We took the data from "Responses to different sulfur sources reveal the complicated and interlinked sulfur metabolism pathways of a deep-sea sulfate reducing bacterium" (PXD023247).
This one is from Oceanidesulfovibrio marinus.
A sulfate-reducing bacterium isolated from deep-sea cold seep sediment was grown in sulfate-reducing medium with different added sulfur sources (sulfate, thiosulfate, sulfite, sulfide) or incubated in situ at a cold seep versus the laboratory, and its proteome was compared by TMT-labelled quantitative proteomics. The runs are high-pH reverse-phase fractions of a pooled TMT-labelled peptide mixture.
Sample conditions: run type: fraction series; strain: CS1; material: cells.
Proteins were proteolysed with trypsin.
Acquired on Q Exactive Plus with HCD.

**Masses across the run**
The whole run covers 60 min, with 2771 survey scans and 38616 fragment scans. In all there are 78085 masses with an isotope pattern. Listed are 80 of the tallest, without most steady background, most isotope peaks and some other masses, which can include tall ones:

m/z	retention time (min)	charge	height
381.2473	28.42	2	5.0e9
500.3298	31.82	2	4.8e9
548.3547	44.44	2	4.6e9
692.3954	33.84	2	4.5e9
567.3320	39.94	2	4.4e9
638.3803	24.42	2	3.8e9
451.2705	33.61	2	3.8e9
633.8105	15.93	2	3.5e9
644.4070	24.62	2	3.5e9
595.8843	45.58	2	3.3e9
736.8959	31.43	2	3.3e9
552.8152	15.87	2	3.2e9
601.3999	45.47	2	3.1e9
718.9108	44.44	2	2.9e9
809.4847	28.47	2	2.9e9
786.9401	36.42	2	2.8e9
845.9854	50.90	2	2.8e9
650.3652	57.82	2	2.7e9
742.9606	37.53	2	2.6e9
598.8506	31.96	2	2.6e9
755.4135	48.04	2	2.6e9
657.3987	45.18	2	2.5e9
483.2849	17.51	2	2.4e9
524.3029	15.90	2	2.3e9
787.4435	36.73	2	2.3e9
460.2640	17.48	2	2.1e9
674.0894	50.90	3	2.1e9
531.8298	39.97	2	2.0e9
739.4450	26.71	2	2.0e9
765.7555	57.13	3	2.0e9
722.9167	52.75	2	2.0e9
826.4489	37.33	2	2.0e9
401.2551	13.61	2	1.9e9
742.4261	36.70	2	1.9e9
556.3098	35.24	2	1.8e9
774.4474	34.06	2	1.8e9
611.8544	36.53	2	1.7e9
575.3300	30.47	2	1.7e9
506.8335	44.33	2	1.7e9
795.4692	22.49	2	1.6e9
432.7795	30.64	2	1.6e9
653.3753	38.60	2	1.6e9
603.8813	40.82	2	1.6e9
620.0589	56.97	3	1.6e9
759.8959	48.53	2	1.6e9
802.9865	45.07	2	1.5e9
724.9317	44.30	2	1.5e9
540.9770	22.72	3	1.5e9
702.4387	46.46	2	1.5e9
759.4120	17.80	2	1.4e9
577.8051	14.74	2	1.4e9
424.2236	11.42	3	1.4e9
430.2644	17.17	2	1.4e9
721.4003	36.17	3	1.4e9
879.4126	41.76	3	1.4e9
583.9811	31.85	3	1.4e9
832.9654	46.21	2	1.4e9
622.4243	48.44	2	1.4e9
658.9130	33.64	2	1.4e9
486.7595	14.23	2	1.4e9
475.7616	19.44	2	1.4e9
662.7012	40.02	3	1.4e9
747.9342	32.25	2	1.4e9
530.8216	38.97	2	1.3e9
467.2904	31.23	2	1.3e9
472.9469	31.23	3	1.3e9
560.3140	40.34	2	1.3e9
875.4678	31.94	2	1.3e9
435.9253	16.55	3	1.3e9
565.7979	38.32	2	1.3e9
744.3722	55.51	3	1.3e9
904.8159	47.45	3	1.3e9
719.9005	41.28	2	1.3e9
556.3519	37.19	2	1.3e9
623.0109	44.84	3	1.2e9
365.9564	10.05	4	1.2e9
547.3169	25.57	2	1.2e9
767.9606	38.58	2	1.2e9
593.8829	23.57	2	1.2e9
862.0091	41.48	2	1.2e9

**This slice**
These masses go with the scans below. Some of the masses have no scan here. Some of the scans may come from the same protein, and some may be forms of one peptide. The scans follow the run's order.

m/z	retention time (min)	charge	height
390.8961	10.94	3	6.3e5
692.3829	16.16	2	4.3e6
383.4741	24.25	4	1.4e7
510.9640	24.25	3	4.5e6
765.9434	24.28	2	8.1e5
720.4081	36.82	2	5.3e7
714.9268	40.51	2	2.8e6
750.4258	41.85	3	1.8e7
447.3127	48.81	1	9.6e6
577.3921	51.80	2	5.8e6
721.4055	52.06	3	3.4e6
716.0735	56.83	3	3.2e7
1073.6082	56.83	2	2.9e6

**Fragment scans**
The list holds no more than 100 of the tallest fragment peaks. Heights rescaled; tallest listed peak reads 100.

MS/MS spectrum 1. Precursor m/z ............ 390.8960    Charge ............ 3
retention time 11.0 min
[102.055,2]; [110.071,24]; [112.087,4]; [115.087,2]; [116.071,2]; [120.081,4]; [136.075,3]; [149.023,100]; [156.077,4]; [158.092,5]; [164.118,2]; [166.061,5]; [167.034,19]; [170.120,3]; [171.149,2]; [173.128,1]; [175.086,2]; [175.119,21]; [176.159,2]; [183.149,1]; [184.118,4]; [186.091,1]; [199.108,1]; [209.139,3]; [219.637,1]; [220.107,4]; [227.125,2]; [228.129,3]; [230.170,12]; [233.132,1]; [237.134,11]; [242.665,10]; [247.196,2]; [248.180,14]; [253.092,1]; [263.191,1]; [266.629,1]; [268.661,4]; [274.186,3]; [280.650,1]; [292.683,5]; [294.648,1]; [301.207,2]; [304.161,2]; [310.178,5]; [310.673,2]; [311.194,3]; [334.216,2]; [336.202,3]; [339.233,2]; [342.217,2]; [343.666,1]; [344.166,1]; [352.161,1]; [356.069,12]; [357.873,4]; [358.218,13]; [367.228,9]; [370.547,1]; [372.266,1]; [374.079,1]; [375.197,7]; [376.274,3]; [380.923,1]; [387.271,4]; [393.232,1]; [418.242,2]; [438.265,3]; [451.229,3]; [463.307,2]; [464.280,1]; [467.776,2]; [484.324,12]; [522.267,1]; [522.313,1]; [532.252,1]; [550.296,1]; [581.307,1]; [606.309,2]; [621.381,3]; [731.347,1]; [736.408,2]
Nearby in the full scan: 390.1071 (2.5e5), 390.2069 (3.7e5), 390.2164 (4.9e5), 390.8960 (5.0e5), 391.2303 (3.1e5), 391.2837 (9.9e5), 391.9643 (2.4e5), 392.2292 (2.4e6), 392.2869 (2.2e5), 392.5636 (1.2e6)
Sequence: VHVVDHPLVR (99%)
From: Uracil phosphoribosyltransferase (upp, A0A6P1ZEZ9)
Peak annotations: 175.119 y1, 274.186 y2, 387.271 y3, 484.324 y4, 242.665 y4^2, 621.381 y5, 311.194 y5^2, 736.408 y6, 418.242 y7^2, 467.776 y8^2, 357.873 y9^3, 237.134 b2, 336.202 b3, 550.296 b5, 158.092 y1-NH3, 209.139 a2, 352.161 int(VDH), 451.229 int(HVVD), 110.071 imm H, 112.087 imm R-NH3

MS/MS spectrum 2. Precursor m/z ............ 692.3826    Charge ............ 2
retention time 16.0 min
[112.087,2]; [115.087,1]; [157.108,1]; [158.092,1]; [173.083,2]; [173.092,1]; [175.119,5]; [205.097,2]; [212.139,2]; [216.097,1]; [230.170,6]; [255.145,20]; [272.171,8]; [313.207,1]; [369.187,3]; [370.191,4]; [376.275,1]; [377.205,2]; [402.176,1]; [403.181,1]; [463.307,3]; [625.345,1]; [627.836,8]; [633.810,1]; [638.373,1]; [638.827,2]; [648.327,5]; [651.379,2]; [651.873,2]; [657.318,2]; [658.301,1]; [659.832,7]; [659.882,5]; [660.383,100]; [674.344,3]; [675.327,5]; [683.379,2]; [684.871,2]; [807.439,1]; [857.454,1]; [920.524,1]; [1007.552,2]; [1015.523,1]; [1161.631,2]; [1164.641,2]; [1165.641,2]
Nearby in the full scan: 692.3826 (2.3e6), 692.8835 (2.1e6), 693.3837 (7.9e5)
Sequence: [TMT6plex]-M[Oxidation]SLNTESK[TMT6plex] (90%)
From: Type I-C CRISPR-associated protein Cas8c/Csd1 (cas8c, A0ABX6NI11)
Peak annotations: 376.275 y1, 463.307 y2, 807.439 y5, 920.524 y6, 1007.552 y7, 377.205 b1, 674.344 b4-NH3, 857.454 b6-CH4SO, 660.383 precursor-CH4SO^2, 683.379 precursor-H2O^2, 230.170 intact tag

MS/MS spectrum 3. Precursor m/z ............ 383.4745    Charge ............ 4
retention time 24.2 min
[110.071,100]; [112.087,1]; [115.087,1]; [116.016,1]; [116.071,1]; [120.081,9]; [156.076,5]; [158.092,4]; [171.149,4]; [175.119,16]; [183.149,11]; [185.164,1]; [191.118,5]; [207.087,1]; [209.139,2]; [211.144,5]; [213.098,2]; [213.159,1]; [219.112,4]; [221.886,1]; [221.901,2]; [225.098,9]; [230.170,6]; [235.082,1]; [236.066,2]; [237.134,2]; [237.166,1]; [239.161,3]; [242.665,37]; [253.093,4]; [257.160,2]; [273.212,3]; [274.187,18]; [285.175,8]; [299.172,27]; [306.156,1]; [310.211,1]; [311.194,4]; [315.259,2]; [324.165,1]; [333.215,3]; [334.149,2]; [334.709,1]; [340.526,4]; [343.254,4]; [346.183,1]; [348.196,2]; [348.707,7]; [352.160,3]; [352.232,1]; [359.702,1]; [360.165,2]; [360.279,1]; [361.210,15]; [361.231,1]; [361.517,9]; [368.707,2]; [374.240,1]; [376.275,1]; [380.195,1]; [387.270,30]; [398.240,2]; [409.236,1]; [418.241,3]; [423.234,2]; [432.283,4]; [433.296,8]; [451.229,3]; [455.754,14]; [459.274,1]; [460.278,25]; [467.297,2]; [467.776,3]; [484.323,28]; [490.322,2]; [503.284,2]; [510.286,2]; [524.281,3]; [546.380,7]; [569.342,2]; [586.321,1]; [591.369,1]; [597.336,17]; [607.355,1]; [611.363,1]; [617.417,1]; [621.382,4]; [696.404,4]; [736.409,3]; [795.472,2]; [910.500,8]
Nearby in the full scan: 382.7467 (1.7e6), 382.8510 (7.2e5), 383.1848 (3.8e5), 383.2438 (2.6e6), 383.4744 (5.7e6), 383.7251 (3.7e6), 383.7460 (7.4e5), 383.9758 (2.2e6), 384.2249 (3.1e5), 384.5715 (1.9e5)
Relative to scan 1, the neutral mass is about 360.20 Da heavier. Recurring here: scan 1's y3, y4, y4^2, y5, y5^2, y6, y7^2 and y8^2. Moved by the same mass: that scan's b2 to 597.336 (b3 here), b3 to 696.404 (b4 here), b5 to 910.500 (b6 here).
Sequence: [TMT6plex]-MVHVVDHPLVR (99%)
From: Uracil phosphoribosyltransferase (upp, A0A6P1ZEZ9)
Peak annotations: 175.119 y1, 274.187 y2, 387.270 y3, 484.323 y4, 242.665 y4^2, 621.382 y5, 311.194 y5^2, 736.409 y6, 368.707 y6^2, 418.241 y7^2, 467.776 y8^2, 361.210 b1, 460.278 b2, 597.336 b3, 299.172 b3^2, 696.404 b4, 348.707 b4^2, 795.472 b5, 398.240 b5^2, 910.500 b6, 455.754 b6^2, 524.281 b7^2, 158.092 y1-NH3, 257.160 y2-NH3, 467.297 y4-NH3, 359.702 y6-H2O^2, 409.236 y7-H2O^2, 333.215 a1, 432.283 a2, 569.342 a3, 183.149 int(PL-CO), 185.164 int(LV-CO), 209.139 int(VH-CO), 211.144 int(PL), 213.159 int(LV), 225.098 int(DH-CO), 237.134 int(VH), 253.093 int(DH), 310.211 int(PLV), 352.160 int(VDH), 451.229 int(HVVD), 110.071 imm H, 112.087 imm R-NH3, 230.170 intact tag

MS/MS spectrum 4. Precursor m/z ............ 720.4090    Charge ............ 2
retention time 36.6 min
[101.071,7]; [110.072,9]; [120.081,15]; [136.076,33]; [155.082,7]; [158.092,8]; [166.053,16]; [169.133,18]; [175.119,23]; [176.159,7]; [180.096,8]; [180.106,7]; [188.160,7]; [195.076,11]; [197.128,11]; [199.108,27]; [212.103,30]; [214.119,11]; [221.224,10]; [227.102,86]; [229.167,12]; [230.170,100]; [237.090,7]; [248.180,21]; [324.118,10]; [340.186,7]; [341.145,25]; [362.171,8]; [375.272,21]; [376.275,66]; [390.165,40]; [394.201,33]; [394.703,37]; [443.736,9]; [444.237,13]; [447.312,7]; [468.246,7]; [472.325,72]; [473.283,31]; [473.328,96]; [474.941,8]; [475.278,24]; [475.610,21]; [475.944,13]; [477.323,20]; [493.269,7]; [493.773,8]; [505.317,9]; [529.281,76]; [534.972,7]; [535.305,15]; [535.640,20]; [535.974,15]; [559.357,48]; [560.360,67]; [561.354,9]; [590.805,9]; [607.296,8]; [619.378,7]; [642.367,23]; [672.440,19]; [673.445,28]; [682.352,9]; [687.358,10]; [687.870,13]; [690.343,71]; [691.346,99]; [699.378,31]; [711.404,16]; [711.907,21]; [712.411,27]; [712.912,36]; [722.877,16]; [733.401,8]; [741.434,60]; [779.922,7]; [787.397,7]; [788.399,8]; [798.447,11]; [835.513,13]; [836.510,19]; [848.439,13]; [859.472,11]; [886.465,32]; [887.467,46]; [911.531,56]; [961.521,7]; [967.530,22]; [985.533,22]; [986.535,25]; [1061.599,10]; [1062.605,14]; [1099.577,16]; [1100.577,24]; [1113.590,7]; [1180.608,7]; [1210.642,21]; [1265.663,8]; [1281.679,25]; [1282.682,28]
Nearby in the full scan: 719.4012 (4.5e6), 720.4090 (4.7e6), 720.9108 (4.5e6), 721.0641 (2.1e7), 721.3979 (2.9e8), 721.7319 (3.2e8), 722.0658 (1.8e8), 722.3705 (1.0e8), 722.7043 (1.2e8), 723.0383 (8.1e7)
Sequence: [TMT6plex]-PSDLVPELQGR (99%)
From: ATP-dependent protease ATPase subunit HslU (hslU, A0A6P1ZLK7)
Peak annotations: 175.119 y1, 473.283 y4, 699.378 y6, 798.447 y7, 911.531 y8, 1113.590 y10, 529.281 b3, 642.367 b4, 741.434 b5, 967.530 b7, 158.092 y1-NH3, 682.352 y6-NH3, 1062.605 b8-H2O, 711.404 precursor-H2O^2, 101.071 imm Q, 230.170 intact tag, 711.907 precursor-H2O^2+i, 712.411 precursor-H2O^2+2i, 712.912 precursor-H2O^2+3i

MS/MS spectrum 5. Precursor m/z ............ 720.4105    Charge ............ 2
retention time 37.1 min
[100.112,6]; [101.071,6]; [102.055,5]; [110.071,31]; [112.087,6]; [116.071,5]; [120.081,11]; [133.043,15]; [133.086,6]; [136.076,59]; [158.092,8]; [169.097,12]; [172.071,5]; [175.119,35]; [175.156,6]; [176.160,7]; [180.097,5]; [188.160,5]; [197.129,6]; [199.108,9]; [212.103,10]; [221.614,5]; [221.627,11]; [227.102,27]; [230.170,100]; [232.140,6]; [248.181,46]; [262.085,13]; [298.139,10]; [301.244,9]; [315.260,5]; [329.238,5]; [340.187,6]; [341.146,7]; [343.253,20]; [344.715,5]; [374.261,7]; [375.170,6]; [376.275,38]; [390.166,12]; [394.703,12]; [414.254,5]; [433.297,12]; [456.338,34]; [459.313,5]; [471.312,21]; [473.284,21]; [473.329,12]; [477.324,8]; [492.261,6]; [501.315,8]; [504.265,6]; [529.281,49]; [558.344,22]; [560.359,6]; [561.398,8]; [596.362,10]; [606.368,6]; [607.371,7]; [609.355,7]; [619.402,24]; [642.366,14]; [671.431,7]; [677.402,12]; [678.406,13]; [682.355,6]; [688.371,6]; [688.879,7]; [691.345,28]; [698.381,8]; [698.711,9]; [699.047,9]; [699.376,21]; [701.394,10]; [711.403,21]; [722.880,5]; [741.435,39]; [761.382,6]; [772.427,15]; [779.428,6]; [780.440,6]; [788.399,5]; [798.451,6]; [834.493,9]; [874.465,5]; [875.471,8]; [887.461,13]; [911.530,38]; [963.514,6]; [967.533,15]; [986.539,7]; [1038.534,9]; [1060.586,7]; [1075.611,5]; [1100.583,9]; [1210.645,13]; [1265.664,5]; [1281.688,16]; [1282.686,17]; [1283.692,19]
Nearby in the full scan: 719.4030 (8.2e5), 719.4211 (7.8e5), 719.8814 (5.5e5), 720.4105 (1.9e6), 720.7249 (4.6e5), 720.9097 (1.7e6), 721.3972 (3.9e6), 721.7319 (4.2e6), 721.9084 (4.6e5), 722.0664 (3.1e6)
Same precursor as scan 4. Shared peaks include scan 4's b4, b5, b7, y1, y4, y6, y7 and y8.
Sequence: [TMT6plex]-PSDLVPELQGR (99%)
From: ATP-dependent protease ATPase subunit HslU (hslU, A0A6P1ZLK7)
Peak annotations: 175.119 y1, 232.140 y2, 473.284 y4, 699.376 y6, 798.451 y7, 911.530 y8, 414.254 b2, 529.281 b3, 642.366 b4, 741.435 b5, 967.533 b7, 158.092 y1-NH3, 682.355 y6-NH3, 780.440 y7-H2O, 711.403 precursor-H2O^2, 340.187 int(PEL), 101.071 imm Q, 102.055 imm E, 112.087 imm R-NH3, 230.170 intact tag

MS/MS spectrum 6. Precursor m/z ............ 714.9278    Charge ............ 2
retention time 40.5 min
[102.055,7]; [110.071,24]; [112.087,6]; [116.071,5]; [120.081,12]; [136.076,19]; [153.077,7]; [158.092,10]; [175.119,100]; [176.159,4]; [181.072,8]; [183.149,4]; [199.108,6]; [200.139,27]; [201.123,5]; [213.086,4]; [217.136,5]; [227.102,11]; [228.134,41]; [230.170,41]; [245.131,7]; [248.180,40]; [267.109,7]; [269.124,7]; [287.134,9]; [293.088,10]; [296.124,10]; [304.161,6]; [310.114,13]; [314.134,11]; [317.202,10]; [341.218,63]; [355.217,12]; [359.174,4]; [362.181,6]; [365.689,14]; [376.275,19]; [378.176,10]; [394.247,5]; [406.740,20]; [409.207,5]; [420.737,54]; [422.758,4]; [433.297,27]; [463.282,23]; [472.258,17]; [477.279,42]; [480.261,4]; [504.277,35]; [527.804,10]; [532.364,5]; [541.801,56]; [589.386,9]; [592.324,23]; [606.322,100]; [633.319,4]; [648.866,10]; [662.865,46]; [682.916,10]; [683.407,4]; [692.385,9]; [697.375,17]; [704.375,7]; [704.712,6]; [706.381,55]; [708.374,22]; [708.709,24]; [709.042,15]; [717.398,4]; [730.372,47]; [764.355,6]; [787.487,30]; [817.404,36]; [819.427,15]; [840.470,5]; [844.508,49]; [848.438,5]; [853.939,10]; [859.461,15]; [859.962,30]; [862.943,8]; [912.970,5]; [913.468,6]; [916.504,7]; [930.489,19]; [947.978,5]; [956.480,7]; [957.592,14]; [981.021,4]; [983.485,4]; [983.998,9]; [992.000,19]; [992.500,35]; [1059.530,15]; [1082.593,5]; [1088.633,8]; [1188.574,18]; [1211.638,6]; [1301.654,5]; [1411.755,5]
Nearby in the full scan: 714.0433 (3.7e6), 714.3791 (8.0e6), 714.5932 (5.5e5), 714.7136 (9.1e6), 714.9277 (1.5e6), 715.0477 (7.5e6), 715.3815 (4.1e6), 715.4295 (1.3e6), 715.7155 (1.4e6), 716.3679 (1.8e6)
Sequence: NIIMIGPTGVGK[TMT6plex] (99%)
From: ATP-dependent protease ATPase subunit HslU (hslU, A0A6P1ZLK7)
Peak annotations: 376.275 y1, 433.297 y2, 532.364 y3, 589.386 y4, 787.487 y6, 394.247 y6^2, 844.508 y7, 422.758 y7^2, 957.592 y8, 1088.633 y9, 228.134 b2, 341.218 b3, 472.258 b4, 840.470 b8, 200.139 a2, 230.170 intact tag

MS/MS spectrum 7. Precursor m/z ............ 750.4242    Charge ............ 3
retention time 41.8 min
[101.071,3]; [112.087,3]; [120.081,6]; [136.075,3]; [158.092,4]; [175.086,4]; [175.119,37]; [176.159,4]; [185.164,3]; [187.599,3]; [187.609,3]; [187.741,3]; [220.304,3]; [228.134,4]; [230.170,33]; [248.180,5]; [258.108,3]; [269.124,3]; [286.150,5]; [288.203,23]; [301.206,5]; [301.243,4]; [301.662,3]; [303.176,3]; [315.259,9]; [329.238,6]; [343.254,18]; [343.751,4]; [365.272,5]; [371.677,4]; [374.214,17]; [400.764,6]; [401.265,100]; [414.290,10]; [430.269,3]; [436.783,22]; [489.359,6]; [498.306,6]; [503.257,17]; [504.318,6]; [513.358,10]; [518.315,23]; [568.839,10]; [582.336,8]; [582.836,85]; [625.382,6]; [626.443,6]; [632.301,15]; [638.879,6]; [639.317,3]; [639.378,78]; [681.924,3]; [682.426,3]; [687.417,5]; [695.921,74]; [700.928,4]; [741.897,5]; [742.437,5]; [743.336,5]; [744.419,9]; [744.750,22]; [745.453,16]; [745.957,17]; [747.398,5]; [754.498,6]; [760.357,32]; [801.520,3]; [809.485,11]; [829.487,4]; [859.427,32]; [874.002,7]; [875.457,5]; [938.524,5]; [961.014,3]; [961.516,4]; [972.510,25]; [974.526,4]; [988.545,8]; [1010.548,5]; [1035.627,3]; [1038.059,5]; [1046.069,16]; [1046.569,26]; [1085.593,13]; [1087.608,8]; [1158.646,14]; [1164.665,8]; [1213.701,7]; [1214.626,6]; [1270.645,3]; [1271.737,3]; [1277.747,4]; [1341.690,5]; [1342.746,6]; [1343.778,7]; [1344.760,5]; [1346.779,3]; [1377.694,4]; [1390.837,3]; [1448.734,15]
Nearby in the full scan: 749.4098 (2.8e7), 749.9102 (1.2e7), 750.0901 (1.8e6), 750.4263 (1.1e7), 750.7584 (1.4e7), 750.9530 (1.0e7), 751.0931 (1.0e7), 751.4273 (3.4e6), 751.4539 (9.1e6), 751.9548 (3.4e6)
Sequence: [TMT6plex]-VK[TMT6plex]DAYEILVQEEAQR (99%)
From: ATP-dependent protease ATPase subunit HslU (hslU, A0A6P1ZLK7)
Peak annotations: 175.119 y1, 303.176 y2, 374.214 y3, 187.609 y3^2, 503.257 y4, 632.301 y5, 760.357 y6, 859.427 y7, 972.510 y8, 1085.593 y9, 1214.626 y10, 1377.694 y11, 1448.734 y12, 961.014 y14^2, 329.238 b1, 343.751 b2^2, 801.520 b3, 401.265 b3^2, 436.783 b4^2, 1035.627 b5, 518.315 b5^2, 1164.665 b6, 582.836 b6^2, 1277.747 b7, 639.378 b7^2, 1390.837 b8, 695.921 b8^2, 745.453 b9^2, 809.485 b10^2, 874.002 b11^2, 938.524 b12^2, 158.092 y1-NH3, 286.150 y2-NH3, 743.336 y6-NH3, 371.677 y6-H2O^2, 301.243 a1, 744.419 precursor-H2O^3, 744.750 precursor-NH3^3, 228.134 int(VQ), 258.108 int(QE), 101.071 imm Q, 112.087 imm R-NH3, 136.075 imm Y, 230.170 intact tag, 745.957 b9^2+i, 961.516 y14^2+i
Probable second peptide in the scan: [TMT6plex]-IAVIQSTAAELR [z=2] - 288.203 y2, 414.290 b2, 513.358 b3, 626.443 b4, 747.398 y7, 754.498 b5, 875.457 y8, 988.545 y9, 1087.608 y10, 1158.646 y11, 1213.701 b10

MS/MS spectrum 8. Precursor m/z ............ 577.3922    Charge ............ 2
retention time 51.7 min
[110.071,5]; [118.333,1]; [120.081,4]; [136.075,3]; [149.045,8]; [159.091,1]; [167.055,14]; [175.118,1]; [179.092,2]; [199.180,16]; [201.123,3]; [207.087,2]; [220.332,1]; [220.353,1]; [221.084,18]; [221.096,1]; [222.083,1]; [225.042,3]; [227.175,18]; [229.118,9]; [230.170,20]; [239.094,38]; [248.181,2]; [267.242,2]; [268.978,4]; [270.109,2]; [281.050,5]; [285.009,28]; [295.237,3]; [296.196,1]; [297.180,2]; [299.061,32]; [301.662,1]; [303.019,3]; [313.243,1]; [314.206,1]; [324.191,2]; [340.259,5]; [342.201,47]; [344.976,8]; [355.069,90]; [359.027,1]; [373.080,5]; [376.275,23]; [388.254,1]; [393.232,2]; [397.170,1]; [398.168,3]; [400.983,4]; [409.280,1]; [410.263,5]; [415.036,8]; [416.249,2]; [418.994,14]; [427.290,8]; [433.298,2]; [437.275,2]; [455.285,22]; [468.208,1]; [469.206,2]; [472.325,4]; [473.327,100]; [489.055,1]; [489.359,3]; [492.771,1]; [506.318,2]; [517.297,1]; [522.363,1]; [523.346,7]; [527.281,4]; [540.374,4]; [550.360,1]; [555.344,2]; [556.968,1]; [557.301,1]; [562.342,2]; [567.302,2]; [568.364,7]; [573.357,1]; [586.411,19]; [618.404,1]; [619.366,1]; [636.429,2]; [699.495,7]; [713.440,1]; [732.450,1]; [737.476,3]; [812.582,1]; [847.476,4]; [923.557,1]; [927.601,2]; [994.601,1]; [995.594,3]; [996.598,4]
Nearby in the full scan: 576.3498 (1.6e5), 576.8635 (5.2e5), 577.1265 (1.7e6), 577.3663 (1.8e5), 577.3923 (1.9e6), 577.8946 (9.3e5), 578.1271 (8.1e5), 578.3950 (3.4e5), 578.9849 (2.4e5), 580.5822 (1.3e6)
Sequence: LLDLLLPK[TMT6plex] (99%)
From: ATP-dependent protease ATPase subunit HslU (hslU, A0A6P1ZLK7)
Peak annotations: 376.275 y1, 473.327 y2, 586.411 y3, 699.495 y4, 812.582 y5, 927.601 y6, 227.175 b2, 342.201 b3, 455.285 b4, 568.364 b5, 324.191 b3-H2O, 437.275 b4-H2O, 550.360 b5-H2O, 199.180 a2, 314.206 a3, 427.290 a4, 540.374 a5, 340.259 int(LLL), 230.170 intact tag

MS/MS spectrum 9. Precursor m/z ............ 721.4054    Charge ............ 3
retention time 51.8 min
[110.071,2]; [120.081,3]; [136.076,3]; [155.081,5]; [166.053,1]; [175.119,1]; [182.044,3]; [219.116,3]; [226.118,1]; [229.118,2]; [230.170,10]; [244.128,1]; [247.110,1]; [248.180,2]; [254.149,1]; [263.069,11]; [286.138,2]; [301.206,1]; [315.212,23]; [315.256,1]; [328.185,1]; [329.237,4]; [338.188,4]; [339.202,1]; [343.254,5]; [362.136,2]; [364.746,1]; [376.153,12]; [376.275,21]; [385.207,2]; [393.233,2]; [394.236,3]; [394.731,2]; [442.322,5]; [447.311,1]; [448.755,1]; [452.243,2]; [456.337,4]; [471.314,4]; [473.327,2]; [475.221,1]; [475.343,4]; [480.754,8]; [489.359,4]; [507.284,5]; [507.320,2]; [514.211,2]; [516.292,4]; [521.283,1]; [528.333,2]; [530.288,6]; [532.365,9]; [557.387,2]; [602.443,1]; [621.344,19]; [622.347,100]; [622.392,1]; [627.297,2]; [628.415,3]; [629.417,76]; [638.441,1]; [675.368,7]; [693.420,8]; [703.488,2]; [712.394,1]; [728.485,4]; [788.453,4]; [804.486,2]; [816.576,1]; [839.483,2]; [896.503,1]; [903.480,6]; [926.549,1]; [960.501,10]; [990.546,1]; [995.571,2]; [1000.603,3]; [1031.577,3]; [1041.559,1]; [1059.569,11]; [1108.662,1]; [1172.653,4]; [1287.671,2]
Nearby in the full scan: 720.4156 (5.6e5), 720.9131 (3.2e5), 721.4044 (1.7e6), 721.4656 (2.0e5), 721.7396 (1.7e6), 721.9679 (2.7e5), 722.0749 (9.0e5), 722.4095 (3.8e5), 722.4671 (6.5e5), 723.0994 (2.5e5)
Sequence: [TMT6plex]-AGIGM[Oxidation]LDGVLDM[Oxidation]VPGVK[TMT6plex] (99%)
From: Uracil phosphoribosyltransferase (upp, A0A6P1ZEZ9)
Peak annotations: 376.275 y1, 475.343 y2, 532.365 y3, 629.417 y4, 315.212 y4^2, 728.485 y5, 364.746 y5^2, 990.546 y7, 301.206 b1, 471.314 b3, 528.333 b4, 675.368 b5, 788.453 b6, 903.480 b7, 960.501 b8, 1059.569 b9, 1172.653 b10, 1287.671 b11, 926.549 y7-CH4SO, 839.483 b7-CH4SO, 896.503 b8-CH4SO, 995.571 b9-CH4SO, 1041.559 b9-H2O, 1031.577 a9, 254.149 int(VPG), 286.138 int(LDG), 328.185 int(VLD), 362.136 int(DM[Oxidation]V), 376.153 int(M[Oxidation]LD), 385.207 int(LDGV), 475.221 int(VLDM[Oxidation]), 230.170 intact tag

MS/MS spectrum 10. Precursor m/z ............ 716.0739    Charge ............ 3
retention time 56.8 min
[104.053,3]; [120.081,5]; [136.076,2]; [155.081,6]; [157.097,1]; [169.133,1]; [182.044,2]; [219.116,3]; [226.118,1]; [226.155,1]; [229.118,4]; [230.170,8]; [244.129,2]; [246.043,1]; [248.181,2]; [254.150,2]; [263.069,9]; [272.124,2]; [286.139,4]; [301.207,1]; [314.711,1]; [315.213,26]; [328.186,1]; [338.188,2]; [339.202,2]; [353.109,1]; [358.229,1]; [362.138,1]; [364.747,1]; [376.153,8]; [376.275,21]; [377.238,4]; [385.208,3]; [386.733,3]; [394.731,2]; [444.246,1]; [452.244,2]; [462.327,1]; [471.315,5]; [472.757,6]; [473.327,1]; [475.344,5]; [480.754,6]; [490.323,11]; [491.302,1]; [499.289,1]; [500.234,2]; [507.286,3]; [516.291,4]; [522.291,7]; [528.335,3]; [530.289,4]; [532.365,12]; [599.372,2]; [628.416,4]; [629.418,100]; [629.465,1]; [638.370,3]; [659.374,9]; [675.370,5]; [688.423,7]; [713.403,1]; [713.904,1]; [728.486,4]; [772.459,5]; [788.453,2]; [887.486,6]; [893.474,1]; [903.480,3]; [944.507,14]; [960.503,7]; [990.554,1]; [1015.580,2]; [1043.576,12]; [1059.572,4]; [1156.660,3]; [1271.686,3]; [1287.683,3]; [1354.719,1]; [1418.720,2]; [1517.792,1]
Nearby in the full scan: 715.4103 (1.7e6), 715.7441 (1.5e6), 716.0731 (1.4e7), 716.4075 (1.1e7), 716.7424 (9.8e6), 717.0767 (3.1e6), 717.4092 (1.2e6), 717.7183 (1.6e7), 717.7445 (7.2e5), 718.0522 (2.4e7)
Against scan 9, this peptide measures about 15.99 Da lighter. The peaks in common include scan 9's y1, y2, y3, y4, y4^2, y5, y5^2 and y7. Shifted by that mass: scan 9's b5 to 659.374, b6 to 772.459, b7 to 887.486, b8 to 944.507, b9 to 1043.576.
Sequence: [TMT6plex]-AGIGMLDGVLDM[Oxidation]VPGVK[TMT6plex] (99%)
From: Uracil phosphoribosyltransferase (upp, A0A6P1ZEZ9)
Peak annotations: 376.275 y1, 475.344 y2, 532.365 y3, 629.418 y4, 315.213 y4^2, 728.486 y5, 364.747 y5^2, 990.554 y7, 301.207 b1, 358.229 b2, 471.315 b3, 528.335 b4, 659.374 b5, 772.459 b6, 887.486 b7, 944.507 b8, 1043.576 b9, 1156.660 b10, 1271.686 b11, 1418.720 b12, 1517.792 b13, 1354.719 b12-CH4SO, 1015.580 a9, 155.081 int(PG), 157.097 int(GV), 229.118 int(LD), 254.150 int(VPG), 263.069 int(DM[Oxidation]), 272.124 int(DGV), 286.139 int(LDG), 328.186 int(VLD), 362.138 int(DM[Oxidation]V), 376.153 int(LDM[Oxidation]), 385.208 int(LDGV), 104.053 imm M, 230.170 intact tag

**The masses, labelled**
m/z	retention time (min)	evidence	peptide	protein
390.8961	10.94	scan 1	VHVVDHPLVR	upp
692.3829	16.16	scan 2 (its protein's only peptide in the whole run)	[TMT6plex]-M[Oxidation]SLNTESK[TMT6plex]	cas8c (rests on one peptide)
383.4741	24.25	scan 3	[TMT6plex]-MVHVVDHPLVR	upp
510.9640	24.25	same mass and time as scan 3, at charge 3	[TMT6plex]-MVHVVDHPLVR	upp
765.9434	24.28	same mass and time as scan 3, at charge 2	[TMT6plex]-MVHVVDHPLVR	upp
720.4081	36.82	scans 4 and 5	[TMT6plex]-PSDLVPELQGR	hslU
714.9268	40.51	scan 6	NIIMIGPTGVGK[TMT6plex]	hslU
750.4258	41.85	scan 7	[TMT6plex]-VK[TMT6plex]DAYEILVQEEAQR	hslU
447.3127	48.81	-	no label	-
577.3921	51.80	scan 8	LLDLLLPK[TMT6plex]	hslU
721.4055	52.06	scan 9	[TMT6plex]-AGIGM[Oxidation]LDGVLDM[Oxidation]VPGVK[TMT6plex]	upp
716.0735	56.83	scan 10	[TMT6plex]-AGIGMLDGVLDM[Oxidation]VPGVK[TMT6plex]	upp
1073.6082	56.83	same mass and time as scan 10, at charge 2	[TMT6plex]-AGIGMLDGVLDM[Oxidation]VPGVK[TMT6plex]	upp

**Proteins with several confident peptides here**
- Scans 1, 3, 9 and 10: 3 peptides of Uracil phosphoribosyltransferase (upp, A0A6P1ZEZ9). These scans cover residues 1-11 and 78-94 of its 207 residues.
- Scans 4, 5, 6, 7 and 8: 4 peptides of ATP-dependent protease ATPase subunit HslU (hslU, A0A6P1ZLK7). These scans cover residues 54-65, 133-140, 253-267 and 351-361 of its 479 residues.